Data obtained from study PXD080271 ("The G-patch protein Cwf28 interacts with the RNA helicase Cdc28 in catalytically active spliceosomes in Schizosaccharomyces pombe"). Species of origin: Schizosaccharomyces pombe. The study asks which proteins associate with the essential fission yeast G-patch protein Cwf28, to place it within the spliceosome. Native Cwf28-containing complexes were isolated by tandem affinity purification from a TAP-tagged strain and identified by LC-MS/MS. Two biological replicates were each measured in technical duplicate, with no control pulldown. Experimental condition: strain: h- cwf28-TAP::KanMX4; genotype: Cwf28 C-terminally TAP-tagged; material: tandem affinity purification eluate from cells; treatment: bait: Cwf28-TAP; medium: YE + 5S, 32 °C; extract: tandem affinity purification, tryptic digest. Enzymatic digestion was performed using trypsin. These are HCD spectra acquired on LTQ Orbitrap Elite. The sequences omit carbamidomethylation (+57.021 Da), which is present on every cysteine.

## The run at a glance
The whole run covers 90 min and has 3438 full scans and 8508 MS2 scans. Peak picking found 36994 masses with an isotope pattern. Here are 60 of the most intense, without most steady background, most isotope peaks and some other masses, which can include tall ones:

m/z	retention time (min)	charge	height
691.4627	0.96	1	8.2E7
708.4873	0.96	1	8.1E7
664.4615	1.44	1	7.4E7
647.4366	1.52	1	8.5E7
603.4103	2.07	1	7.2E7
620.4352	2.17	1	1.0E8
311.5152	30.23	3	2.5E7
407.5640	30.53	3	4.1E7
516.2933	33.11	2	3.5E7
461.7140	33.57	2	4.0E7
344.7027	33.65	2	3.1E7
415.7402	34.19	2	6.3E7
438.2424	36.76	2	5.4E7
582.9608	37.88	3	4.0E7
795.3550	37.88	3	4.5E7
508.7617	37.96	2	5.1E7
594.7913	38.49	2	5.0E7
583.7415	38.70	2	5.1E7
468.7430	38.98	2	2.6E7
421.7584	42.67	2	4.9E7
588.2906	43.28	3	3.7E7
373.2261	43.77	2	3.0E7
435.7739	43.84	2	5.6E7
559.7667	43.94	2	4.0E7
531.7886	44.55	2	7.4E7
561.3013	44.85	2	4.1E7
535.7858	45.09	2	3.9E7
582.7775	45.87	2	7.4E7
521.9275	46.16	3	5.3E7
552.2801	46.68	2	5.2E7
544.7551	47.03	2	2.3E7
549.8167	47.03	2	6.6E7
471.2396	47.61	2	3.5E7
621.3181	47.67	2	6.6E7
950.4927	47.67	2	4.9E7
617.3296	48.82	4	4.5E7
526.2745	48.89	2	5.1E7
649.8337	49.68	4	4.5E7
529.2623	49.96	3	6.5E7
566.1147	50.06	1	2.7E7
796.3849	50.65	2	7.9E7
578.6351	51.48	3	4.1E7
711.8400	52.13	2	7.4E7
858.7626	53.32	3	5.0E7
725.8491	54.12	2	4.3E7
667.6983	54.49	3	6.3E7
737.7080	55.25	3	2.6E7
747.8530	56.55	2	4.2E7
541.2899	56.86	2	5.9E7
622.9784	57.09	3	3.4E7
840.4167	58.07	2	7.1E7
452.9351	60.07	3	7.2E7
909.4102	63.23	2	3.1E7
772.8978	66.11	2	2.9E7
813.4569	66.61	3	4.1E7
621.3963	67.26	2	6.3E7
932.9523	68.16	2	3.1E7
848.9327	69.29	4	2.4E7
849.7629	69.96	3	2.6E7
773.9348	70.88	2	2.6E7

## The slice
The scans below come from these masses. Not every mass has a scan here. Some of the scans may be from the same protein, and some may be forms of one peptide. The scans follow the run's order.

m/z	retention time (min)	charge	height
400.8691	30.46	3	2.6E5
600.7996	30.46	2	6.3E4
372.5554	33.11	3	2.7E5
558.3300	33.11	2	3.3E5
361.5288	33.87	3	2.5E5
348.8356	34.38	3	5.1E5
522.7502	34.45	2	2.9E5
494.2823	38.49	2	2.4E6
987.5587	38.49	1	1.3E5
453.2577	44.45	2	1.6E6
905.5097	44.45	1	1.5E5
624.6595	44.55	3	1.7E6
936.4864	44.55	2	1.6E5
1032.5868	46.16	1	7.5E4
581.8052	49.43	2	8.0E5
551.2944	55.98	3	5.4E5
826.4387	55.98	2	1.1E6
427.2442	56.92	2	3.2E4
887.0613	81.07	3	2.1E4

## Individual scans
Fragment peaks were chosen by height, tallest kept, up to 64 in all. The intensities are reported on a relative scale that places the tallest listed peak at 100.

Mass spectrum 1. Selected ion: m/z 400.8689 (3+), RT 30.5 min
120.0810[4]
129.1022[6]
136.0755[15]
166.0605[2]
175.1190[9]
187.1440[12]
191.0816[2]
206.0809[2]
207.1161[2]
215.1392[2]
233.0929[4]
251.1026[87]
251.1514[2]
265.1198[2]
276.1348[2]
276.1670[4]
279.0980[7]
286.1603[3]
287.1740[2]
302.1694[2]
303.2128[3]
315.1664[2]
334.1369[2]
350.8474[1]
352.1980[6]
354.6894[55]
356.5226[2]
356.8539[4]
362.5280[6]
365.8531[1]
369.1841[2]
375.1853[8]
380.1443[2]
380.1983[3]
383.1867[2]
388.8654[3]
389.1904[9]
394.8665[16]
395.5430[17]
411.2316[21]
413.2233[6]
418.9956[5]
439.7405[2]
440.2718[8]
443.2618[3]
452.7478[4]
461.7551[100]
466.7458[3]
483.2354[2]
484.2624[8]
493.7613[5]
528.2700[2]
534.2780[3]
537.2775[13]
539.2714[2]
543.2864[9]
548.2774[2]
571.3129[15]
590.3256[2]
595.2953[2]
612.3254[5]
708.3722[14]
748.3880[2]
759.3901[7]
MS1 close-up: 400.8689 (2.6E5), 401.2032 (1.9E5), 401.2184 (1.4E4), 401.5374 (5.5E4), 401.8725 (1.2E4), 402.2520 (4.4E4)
Proposed peptides:
  DYTIHMHKR: confident, 99%
Peaks accounted for: 136.0755 is imm Y; 175.1190 is y1; 187.1440 is internal TI-CO; 215.1392 is internal TI; 251.1026 is a2; 251.1514 is internal IH; 265.1198 is internal YT; 279.0980 is b2; 286.1603 is y4++; 303.2128 is y2; 352.1980 is internal TIH; 354.6894 is y5++; 362.5280 is y8+++; 380.1443 is b3; 394.8665 is precursor-H2O+++; 411.2316 is y6++; 440.2718 is y3; 452.7478 is y7-H2O++; 461.7551 is y7++; 483.2354 is internal TIHM; 534.2780 is y8-H2O++; 543.2864 is y8++; 571.3129 is y4; 708.3722 is y5

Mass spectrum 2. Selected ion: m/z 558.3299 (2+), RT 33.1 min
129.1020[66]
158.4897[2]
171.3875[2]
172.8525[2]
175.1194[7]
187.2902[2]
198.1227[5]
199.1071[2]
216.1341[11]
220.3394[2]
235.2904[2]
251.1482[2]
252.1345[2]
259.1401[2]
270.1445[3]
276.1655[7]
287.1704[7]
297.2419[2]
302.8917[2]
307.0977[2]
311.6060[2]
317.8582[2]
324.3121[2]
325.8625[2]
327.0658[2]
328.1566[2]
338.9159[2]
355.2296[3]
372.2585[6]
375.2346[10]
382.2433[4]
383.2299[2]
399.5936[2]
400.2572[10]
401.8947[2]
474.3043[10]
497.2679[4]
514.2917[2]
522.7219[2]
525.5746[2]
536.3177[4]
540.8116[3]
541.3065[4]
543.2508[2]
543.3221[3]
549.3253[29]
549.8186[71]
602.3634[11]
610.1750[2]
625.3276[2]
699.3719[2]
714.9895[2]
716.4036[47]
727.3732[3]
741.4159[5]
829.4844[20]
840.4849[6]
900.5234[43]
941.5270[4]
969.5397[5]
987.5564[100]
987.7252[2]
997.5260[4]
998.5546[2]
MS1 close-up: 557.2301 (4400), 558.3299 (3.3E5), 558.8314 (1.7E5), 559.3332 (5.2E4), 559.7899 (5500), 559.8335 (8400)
Proposed peptides:
  KSAINQVVTR: confident, 99%
Peaks accounted for: 175.1194 is y1; 198.1227 is b2-H2O; 199.1071 is b2-NH3; 216.1341 is b2; 259.1401 is y2-NH3; 270.1445 is b3-NH3; 276.1655 is y2; 287.1704 is b3; 372.2585 is a4; 375.2346 is y3; 382.2433 is b4-H2O; 383.2299 is b4-NH3; 400.2572 is b4; 474.3043 is y4; 497.2679 is b5-NH3; 514.2917 is b5; 549.3253 is precursor-H2O++; 549.8186 is precursor-NH3++; 602.3634 is y5; 625.3276 is b6-NH3; 699.3719 is y6-NH3; 716.4036 is y6; 741.4159 is b7; 829.4844 is y7; 840.4849 is b8; 900.5234 is y8; 941.5270 is b9; 969.5397 is y9-H2O; 987.5564 is y9

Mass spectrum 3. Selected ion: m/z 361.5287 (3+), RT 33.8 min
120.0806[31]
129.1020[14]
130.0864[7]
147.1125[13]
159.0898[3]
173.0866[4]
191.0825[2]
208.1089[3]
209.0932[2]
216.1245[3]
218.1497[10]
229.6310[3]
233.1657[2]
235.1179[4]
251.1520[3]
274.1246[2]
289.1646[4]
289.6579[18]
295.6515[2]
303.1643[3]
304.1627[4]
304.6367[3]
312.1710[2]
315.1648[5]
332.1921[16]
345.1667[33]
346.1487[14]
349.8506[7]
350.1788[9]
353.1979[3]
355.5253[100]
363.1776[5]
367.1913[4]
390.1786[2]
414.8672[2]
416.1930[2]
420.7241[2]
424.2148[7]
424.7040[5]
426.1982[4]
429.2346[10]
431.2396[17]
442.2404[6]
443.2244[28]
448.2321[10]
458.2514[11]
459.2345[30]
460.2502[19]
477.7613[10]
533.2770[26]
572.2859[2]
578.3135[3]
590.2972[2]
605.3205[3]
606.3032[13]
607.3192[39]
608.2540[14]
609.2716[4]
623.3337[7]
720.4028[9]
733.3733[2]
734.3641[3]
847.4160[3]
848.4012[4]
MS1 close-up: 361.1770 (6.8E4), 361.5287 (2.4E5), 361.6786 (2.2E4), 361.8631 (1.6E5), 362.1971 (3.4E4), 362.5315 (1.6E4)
Proposed peptides:
  QPHIFQNAK: confident, 99%
Peaks accounted for: 120.0806 is imm F; 129.1020 is y1-H2O; 130.0864 is y1-NH3; 147.1125 is y1; 173.0866 is b3-H2O++; 208.1089 is b2-H2O; 209.0932 is b2-NH3; 218.1497 is y2; 229.6310 is b4-H2O++; 235.1179 is internal PH; 251.1520 is internal HI; 295.6515 is y5-NH3++; 303.1643 is b5-H2O++; 304.1627 is y5++; 312.1710 is b5++; 315.1648 is y3-NH3; 332.1921 is y3; 345.1667 is b3-H2O; 346.1487 is b3-NH3; 355.5253 is precursor-H2O+++; 363.1776 is b3; 367.1913 is b6-H2O++; 390.1786 is internal FQN; 420.7241 is y7-NH3++; 424.2148 is b7-H2O++; 424.7040 is b7-NH3++; 429.2346 is y7++; 442.2404 is y4-H2O; 443.2244 is y4-NH3; 458.2514 is b4-H2O; 459.2345 is b4-NH3; 460.2502 is y4; 477.7613 is y8++; 590.2972 is y5-NH3; 605.3205 is b5-H2O; 606.3032 is b5-NH3; 607.3192 is y5; 623.3337 is b5; 720.4028 is y6; 733.3733 is b6-H2O; 734.3641 is b6-NH3; 847.4160 is b7-H2O; 848.4012 is b7-NH3

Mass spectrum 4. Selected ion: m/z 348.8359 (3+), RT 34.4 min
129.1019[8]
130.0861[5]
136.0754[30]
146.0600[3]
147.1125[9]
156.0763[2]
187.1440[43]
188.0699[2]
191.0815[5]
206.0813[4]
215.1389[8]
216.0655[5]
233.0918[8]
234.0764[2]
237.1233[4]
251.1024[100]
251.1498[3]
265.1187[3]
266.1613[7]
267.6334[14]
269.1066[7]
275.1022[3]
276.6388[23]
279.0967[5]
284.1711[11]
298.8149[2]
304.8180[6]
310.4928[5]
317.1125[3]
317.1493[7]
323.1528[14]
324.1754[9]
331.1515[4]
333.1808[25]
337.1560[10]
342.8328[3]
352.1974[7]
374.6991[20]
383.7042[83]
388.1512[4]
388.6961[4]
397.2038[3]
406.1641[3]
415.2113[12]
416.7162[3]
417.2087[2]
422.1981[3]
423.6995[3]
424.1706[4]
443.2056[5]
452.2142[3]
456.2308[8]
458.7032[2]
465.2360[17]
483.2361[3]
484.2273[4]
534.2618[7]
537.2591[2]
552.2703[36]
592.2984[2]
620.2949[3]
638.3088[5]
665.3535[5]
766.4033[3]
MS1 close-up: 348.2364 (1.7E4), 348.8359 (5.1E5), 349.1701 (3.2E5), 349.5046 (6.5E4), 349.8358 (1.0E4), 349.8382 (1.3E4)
Against scan 1, the neutral mass is about 156.10 Da lighter. The peaks in common include that scan's b2. Shifted by that mass, divided by the ion's charge: that scan's y2 to 147.1125 (y1 here), y3 to 284.1711 (y2 here), y4 to 415.2113 (y3 here), y5 to 552.2703 (y4 here), y5++ to 276.6388 (y4++ here).
Proposed peptides:
  DYTIHMHK: confident, 99%
Peaks accounted for: 129.1019 is y1-H2O; 130.0861 is y1-NH3; 136.0754 is imm Y; 147.1125 is y1; 187.1440 is internal TI-CO; 215.1389 is internal TI; 237.1233 is internal YT-CO; 251.1024 is a2; 251.1498 is internal IH; 265.1187 is internal YT; 266.1613 is y2-H2O; 269.1066 is internal HM; 276.6388 is y4++; 279.0967 is b2; 284.1711 is y2; 310.4928 is y7+++; 333.1808 is y5++; 342.8328 is precursor-H2O+++; 352.1974 is internal TIH; 374.6991 is y6-H2O++; 383.7042 is y6++; 397.2038 is y3-H2O; 406.1641 is internal HMH; 415.2113 is y3; 456.2308 is y7-H2O++; 465.2360 is y7++; 483.2361 is internal TIHM; 534.2618 is y4-H2O; 552.2703 is y4; 665.3535 is y5; 766.4033 is y6

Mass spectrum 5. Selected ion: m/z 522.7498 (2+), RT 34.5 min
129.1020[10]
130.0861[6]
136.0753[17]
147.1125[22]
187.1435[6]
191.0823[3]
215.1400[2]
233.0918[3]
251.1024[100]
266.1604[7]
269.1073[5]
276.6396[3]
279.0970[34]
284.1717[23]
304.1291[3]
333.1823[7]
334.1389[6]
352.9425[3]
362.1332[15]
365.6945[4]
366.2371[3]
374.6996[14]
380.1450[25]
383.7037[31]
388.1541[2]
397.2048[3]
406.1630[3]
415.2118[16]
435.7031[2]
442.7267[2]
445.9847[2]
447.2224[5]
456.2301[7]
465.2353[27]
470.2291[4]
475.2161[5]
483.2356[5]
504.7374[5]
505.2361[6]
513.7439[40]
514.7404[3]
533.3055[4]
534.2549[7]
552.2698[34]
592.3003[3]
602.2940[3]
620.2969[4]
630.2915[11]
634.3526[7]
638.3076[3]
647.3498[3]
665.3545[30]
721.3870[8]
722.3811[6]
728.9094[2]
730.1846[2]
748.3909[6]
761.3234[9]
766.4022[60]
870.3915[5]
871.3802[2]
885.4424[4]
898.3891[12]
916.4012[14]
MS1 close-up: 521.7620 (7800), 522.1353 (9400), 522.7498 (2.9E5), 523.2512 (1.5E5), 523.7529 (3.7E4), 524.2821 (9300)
Same neutral mass as scan 4, in a different charge state and at about the same time. Shared peaks include scan 4's y3, y4, y4++, y5, y5++, y6, y6++ and y7++.
Proposed peptides:
  DYTIHMHK: confident, 99%
Peaks accounted for: 129.1020 is y1-H2O; 130.0861 is y1-NH3; 136.0753 is imm Y; 147.1125 is y1; 187.1435 is internal TI-CO; 215.1400 is internal TI; 251.1024 is a2; 266.1604 is y2-H2O; 269.1073 is internal HM; 276.6396 is y4++; 279.0970 is b2; 284.1717 is y2; 333.1823 is y5++; 362.1332 is b3-H2O; 374.6996 is y6-H2O++; 380.1450 is b3; 383.7037 is y6++; 406.1630 is internal HMH; 415.2118 is y3; 456.2301 is y7-H2O++; 465.2353 is y7++; 475.2161 is b4-H2O; 483.2356 is internal TIHM; 513.7439 is precursor-H2O++; 552.2698 is y4; 602.2940 is a5; 630.2915 is b5; 665.3545 is y5; 748.3909 is y6-H2O; 761.3234 is b6; 766.4022 is y6; 870.3915 is a7; 898.3891 is b7

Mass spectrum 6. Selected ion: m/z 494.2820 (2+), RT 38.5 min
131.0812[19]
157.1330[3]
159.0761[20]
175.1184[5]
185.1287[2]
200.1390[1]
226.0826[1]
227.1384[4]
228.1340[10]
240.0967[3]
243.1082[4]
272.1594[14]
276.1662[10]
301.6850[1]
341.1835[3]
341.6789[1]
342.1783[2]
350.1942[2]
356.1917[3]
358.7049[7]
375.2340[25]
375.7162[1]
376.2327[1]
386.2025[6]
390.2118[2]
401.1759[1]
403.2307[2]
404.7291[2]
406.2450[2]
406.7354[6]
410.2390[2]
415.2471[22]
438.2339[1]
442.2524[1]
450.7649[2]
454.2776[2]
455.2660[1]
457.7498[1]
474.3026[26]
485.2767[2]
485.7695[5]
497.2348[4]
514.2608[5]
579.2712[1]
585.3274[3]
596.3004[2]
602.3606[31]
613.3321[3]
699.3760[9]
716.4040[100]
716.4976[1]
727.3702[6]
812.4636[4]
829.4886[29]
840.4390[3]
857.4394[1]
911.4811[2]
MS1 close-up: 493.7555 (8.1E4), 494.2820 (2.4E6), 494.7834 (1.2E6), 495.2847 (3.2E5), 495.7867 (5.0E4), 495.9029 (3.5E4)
Compared with scan 2, the neutral mass is about 128.10 Da lighter. Shared peaks include scan 2's y1, y2, y3, y4, y5, y6 and y7. Moved by the same mass: that scan's b3 to 159.0761 (b2 here), b4 to 272.1594 (b3 here), b5 to 386.2025 (b4 here), b7 to 613.3321 (b6 here).
Proposed peptides:
  SAINQVVTR: confident, 99%
Peaks accounted for: 131.0812 is a2; 157.1330 is internal AI-CO; 159.0761 is b2; 175.1184 is y1; 185.1287 is internal AI; 200.1390 is internal IN-CO; 228.1340 is internal IN; 243.1082 is internal NQ; 272.1594 is b3; 276.1662 is y2; 301.6850 is y5++; 342.1783 is internal NQV; 350.1942 is y6-NH3++; 356.1917 is internal INQ; 358.7049 is y6++; 375.2340 is y3; 386.2025 is b4; 406.2450 is y7-H2O++; 406.7354 is y7-NH3++; 415.2471 is y7++; 442.2524 is y8-NH3++; 450.7649 is y8++; 474.3026 is y4; 485.2767 is precursor-H2O++; 485.7695 is precursor-NH3++; 497.2348 is b5-NH3; 514.2608 is b5; 596.3004 is b6-NH3; 602.3606 is y5; 613.3321 is b6; 699.3760 is y6-NH3; 716.4040 is y6; 812.4636 is y7-NH3; 829.4886 is y7

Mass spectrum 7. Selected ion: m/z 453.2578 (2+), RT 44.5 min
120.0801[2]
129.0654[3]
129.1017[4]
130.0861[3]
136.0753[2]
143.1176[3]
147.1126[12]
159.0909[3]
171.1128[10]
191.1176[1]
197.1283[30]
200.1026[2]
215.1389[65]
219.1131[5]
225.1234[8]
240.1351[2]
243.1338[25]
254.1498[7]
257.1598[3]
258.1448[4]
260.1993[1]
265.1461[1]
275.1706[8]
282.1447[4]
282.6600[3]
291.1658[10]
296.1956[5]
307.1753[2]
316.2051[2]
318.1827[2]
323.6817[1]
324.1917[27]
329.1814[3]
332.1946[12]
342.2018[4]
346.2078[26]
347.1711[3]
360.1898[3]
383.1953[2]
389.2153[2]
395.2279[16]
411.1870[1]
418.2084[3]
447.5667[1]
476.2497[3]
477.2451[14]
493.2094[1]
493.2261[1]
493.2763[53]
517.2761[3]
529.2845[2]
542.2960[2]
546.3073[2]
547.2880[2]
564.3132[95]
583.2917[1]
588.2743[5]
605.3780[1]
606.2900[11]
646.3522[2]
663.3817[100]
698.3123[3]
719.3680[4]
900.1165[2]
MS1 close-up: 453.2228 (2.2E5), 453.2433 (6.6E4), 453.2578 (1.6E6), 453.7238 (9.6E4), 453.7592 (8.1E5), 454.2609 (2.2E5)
Proposed peptides:
  EIVAFAQK: confident, 99%
Peaks accounted for: 120.0801 is imm F; 129.1017 is y1-H2O; 130.0861 is y1-NH3; 143.1176 is internal VA-CO; 147.1126 is y1; 171.1128 is internal VA; 191.1176 is internal AF-CO; 200.1026 is internal AQ; 215.1389 is a2; 219.1131 is internal AF; 225.1234 is b2-H2O; 243.1338 is b2; 257.1598 is y2-H2O; 258.1448 is y2-NH3; 275.1706 is y2; 282.6600 is y5++; 318.1827 is internal VAF; 323.6817 is y6-NH3++; 324.1917 is b3-H2O; 329.1814 is y3-NH3; 332.1946 is y6++; 342.2018 is b3; 346.2078 is y3; 347.1711 is internal FAQ; 389.2153 is internal VAFA; 395.2279 is b4-H2O; 418.2084 is internal AFAQ; 476.2497 is y4-NH3; 493.2763 is y4; 542.2960 is b5-H2O; 547.2880 is y5-NH3; 564.3132 is y5; 646.3522 is y6-NH3; 663.3817 is y6

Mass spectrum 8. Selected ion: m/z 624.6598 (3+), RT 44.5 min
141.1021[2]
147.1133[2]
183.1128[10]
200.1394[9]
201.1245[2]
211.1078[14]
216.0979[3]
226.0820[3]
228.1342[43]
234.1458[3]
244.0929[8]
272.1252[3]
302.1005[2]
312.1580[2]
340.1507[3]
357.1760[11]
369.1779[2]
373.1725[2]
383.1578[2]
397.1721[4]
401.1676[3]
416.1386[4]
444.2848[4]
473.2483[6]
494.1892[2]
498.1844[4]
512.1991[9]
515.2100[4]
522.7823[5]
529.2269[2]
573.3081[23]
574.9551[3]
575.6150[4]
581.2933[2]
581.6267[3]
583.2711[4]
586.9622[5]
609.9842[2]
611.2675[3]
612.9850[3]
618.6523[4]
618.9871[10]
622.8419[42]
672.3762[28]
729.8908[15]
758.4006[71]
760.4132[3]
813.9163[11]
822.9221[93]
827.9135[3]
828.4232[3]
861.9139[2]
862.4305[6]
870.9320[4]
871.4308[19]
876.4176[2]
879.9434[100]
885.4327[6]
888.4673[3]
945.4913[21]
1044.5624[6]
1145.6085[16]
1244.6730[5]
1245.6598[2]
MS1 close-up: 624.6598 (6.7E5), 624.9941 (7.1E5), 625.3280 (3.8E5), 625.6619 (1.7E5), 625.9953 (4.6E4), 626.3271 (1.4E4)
Proposed peptides:
  INEGDVVTVGQCRPLSK: confident, 99%
Peaks accounted for: 147.1133 is y1; 183.1128 is internal VT-H2O; 200.1394 is a2; 201.1245 is internal VT; 211.1078 is b2-NH3; 216.0979 is internal NE-CO; 226.0820 is internal NE-H2O; 228.1342 is b2; 234.1458 is y2; 244.0929 is internal NE; 272.1252 is internal GDV; 302.1005 is internal EGD; 340.1507 is b3-NH3; 357.1760 is b3; 397.1721 is b4-NH3; 401.1676 is internal EGDV; 416.1386 is internal NEGD; 444.2848 is y4; 473.2483 is y8++; 512.1991 is b5-NH3; 522.7823 is y9++; 529.2269 is b5; 573.3081 is y10++; 586.9622 is y16+++; 611.2675 is b6-NH3; 618.6523 is precursor-H2O+++; 618.9871 is precursor-NH3+++; 622.8419 is y11++; 672.3762 is y12++; 729.8908 is y13++; 758.4006 is y14++; 760.4132 is y6; 813.9163 is y15-H2O++; 822.9221 is y15++; 870.9320 is y16-H2O++; 879.9434 is y16++; 888.4673 is y7; 945.4913 is y8; 1044.5624 is y9; 1145.6085 is y10; 1244.6730 is y11

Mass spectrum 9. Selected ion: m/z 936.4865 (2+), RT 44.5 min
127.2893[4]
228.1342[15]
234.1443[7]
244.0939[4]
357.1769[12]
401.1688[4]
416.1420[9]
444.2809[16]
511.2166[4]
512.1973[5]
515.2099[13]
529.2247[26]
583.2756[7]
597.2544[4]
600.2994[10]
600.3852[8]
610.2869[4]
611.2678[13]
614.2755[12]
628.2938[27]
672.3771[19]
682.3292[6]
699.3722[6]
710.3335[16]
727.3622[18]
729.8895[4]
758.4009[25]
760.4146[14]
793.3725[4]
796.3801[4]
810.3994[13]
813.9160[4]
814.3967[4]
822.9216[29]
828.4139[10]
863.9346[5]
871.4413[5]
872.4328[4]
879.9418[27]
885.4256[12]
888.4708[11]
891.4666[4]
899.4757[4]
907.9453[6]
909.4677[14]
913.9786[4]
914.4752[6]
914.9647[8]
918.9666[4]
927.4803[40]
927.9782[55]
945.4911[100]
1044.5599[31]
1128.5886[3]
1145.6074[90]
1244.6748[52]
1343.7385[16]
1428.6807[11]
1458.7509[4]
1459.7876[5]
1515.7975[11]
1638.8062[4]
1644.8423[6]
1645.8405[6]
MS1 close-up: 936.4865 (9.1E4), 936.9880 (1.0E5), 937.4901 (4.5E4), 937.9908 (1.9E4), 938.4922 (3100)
The same neutral mass as scan 8, at another charge and at about the same time. Shared peaks include scan 8's y9, y10, y11, y12++, y13++, y14++, y15++ and y16++.
Proposed peptides:
  INEGDVVTVGQCRPLSK: confident, 99%
Peaks accounted for: 228.1342 is b2; 234.1443 is y2; 244.0939 is internal NE; 357.1769 is b3; 401.1688 is internal EGDV; 416.1420 is internal NEGD; 444.2809 is y4; 511.2166 is b5-H2O; 512.1973 is b5-NH3; 529.2247 is b5; 600.2994 is a6; 600.3852 is y5; 610.2869 is b6-H2O; 611.2678 is b6-NH3; 628.2938 is b6; 672.3771 is y12++; 710.3335 is b7-NH3; 727.3622 is b7; 729.8895 is y13++; 758.4009 is y14++; 760.4146 is y6; 810.3994 is b8-H2O; 813.9160 is y15-H2O++; 822.9216 is y15++; 828.4139 is b8; 871.4413 is y7-NH3; 879.9418 is y16++; 888.4708 is y7; 909.4677 is b9-H2O; 927.4803 is b9; 927.9782 is precursor-NH3++; 945.4911 is y8; 1044.5599 is y9; 1128.5886 is y10-NH3; 1145.6074 is y10; 1244.6748 is y11; 1343.7385 is y12; 1428.6807 is b13; 1515.7975 is y14; 1644.8423 is y15; 1645.8405 is y15 M+1

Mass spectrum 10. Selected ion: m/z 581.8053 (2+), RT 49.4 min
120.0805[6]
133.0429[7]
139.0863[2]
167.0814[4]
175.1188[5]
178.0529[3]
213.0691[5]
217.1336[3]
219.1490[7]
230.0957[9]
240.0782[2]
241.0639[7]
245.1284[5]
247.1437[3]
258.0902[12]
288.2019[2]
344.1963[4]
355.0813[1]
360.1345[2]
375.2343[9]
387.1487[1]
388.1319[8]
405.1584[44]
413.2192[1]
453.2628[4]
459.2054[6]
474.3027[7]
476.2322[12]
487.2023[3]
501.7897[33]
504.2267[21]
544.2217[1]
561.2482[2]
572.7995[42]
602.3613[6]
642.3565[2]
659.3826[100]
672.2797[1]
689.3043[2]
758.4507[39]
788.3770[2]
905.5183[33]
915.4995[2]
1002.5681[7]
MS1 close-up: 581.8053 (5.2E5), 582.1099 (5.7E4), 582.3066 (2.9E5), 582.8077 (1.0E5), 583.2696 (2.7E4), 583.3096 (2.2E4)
Proposed peptides:
  CPFVGQVSIR: confident, 99%
Peaks accounted for: 120.0805 is imm F; 133.0429 is a1; 175.1188 is y1; 217.1336 is internal PF-CO; 219.1490 is internal FV-CO; 230.0957 is a2; 240.0782 is b2-H2O; 245.1284 is internal PF; 247.1437 is internal FV; 258.0902 is b2; 288.2019 is y2; 344.1963 is internal PFV; 375.2343 is y3; 387.1487 is b3-H2O; 405.1584 is b3; 453.2628 is y8++; 474.3027 is y4; 476.2322 is a4; 501.7897 is y9++; 504.2267 is b4; 561.2482 is b5; 572.7995 is precursor-H2O++; 602.3613 is y5; 642.3565 is y6-NH3; 659.3826 is y6; 672.2797 is b6-NH3; 689.3043 is b6; 758.4507 is y7; 788.3770 is b7; 905.5183 is y8; 1002.5681 is y9

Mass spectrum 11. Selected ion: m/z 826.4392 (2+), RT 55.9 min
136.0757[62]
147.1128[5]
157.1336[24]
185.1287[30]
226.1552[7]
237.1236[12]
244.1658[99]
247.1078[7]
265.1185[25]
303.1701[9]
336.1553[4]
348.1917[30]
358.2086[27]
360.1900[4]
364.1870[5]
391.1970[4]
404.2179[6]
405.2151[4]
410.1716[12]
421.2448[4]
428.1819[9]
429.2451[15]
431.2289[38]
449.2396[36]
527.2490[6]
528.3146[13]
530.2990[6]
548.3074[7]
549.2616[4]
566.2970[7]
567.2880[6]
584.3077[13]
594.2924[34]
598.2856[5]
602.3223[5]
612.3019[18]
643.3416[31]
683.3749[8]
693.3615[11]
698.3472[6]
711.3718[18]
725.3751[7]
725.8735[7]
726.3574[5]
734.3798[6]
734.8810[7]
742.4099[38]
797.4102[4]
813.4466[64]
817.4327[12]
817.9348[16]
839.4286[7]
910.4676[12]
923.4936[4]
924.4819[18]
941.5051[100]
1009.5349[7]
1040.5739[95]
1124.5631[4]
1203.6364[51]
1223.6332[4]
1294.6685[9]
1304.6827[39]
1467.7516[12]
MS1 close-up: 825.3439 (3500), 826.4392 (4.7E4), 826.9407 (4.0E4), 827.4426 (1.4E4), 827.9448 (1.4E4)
Proposed peptides:
  ALYTYVQAVDVANPK: confident, 99%
Peaks accounted for: 136.0757 is imm Y; 147.1128 is y1; 157.1336 is a2; 185.1287 is b2; 226.1552 is y2-H2O; 237.1236 is internal YT-CO; 244.1658 is y2; 247.1078 is internal YT-H2O; 265.1185 is internal YT; 348.1917 is b3; 358.2086 is y3; 364.1870 is internal TYV; 391.1970 is internal YVQ; 410.1716 is internal YTY-H2O; 421.2448 is a4; 428.1819 is internal YTY; 429.2451 is y4; 431.2289 is b4-H2O; 449.2396 is b4; 527.2490 is internal YTYV; 528.3146 is y5; 584.3077 is a5; 594.2924 is b5-H2O; 602.3223 is y11++; 612.3019 is b5; 643.3416 is y6; 683.3749 is a6; 693.3615 is b6-H2O; 711.3718 is b6; 734.3798 is y13++; 734.8810 is y13++ M+1; 742.4099 is y7; 813.4466 is y8; 817.4327 is precursor-H2O++; 817.9348 is precursor-H2O++ M+1; 839.4286 is b7; 910.4676 is b8; 923.4936 is y9-H2O; 924.4819 is y9-NH3; 941.5051 is y9; 1009.5349 is b9; 1040.5739 is y10; 1124.5631 is b10; 1203.6364 is y11; 1223.6332 is b11; 1294.6685 is b12; 1304.6827 is y12; 1467.7516 is y13

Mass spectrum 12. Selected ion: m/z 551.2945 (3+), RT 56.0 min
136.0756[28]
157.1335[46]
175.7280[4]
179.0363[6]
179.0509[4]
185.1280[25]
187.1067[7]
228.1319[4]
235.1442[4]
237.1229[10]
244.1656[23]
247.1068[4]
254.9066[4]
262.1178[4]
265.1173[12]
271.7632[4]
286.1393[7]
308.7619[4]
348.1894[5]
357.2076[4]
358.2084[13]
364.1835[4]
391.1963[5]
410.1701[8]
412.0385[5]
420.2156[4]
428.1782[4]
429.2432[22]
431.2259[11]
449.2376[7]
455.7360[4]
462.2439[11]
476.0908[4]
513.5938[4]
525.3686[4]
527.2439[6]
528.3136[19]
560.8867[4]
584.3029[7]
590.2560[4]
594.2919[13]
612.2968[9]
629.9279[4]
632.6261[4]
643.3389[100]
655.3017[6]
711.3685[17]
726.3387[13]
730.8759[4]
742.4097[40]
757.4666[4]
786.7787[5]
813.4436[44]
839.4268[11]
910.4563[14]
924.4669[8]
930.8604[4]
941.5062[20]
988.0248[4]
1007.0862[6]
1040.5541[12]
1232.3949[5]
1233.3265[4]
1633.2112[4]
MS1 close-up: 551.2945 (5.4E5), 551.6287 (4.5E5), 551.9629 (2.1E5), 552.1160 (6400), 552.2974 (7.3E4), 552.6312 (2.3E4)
The same neutral mass as scan 11, in a different charge state and at about the same time. Recurring here: scan 11's y3, y4, y5, y6, y7, y8, y9 and y10.
Proposed peptides:
  ALYTYVQAVDVANPK: confident, 99%
Peaks accounted for: 136.0756 is imm Y; 157.1335 is a2; 185.1280 is b2; 228.1319 is internal VQ; 237.1229 is internal YT-CO; 244.1656 is y2; 247.1068 is internal YT-H2O; 265.1173 is internal YT; 286.1393 is internal AVD; 348.1894 is b3; 358.2084 is y3; 364.1835 is internal TYV; 391.1963 is internal YVQ; 410.1701 is internal YTY-H2O; 428.1782 is internal YTY; 429.2432 is y4; 431.2259 is b4-H2O; 449.2376 is b4; 462.2439 is y9-H2O++; 528.3136 is y5; 584.3029 is a5; 594.2919 is b5-H2O; 612.2968 is b5; 643.3389 is y6; 711.3685 is b6; 742.4097 is y7; 813.4436 is y8; 839.4268 is b7; 910.4563 is b8; 924.4669 is y9-NH3; 941.5062 is y9; 1040.5541 is y10

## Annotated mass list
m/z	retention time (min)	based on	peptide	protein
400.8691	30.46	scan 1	DYTIHMHKR	rpl31
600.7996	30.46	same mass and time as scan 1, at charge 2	DYTIHMHKR	rpl31
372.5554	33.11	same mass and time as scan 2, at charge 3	KSAINQVVTR	rpl31
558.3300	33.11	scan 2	KSAINQVVTR	rpl31
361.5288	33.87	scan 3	QPHIFQNAK	rps1101
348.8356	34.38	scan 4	DYTIHMHK	rpl31
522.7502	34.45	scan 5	DYTIHMHK	rpl31
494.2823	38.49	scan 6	SAINQVVTR	rpl31
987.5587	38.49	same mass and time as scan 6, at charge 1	SAINQVVTR	rpl31
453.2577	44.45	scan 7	EIVAFAQK	rpl31
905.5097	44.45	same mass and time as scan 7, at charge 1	EIVAFAQK	rpl31
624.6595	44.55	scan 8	INEGDVVTVGQCRPLSK	rps1101
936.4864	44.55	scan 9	INEGDVVTVGQCRPLSK	rps1101
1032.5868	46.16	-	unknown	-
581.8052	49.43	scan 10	CPFVGQVSIR	rps1101
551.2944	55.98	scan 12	ALYTYVQAVDVANPK	rpl31
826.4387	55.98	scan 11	ALYTYVQAVDVANPK	rpl31
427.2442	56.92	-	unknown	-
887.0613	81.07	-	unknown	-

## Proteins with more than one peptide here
- Scans 1, 2, 4, 5, 6, 7, 11 and 12: 6 peptides of Large ribosomal subunit protein eL31 (rpl31, Q9URX6). These scans cover residues 6-24, 40-47 and 91-105 of its 113 residues.
- Scans 3, 8, 9 and 10: 3 peptides of Small ribosomal subunit protein uS17A (rps1101, P0CT73). These scans cover residues 16-24, 55-64 and 114-130 of its 152 residues.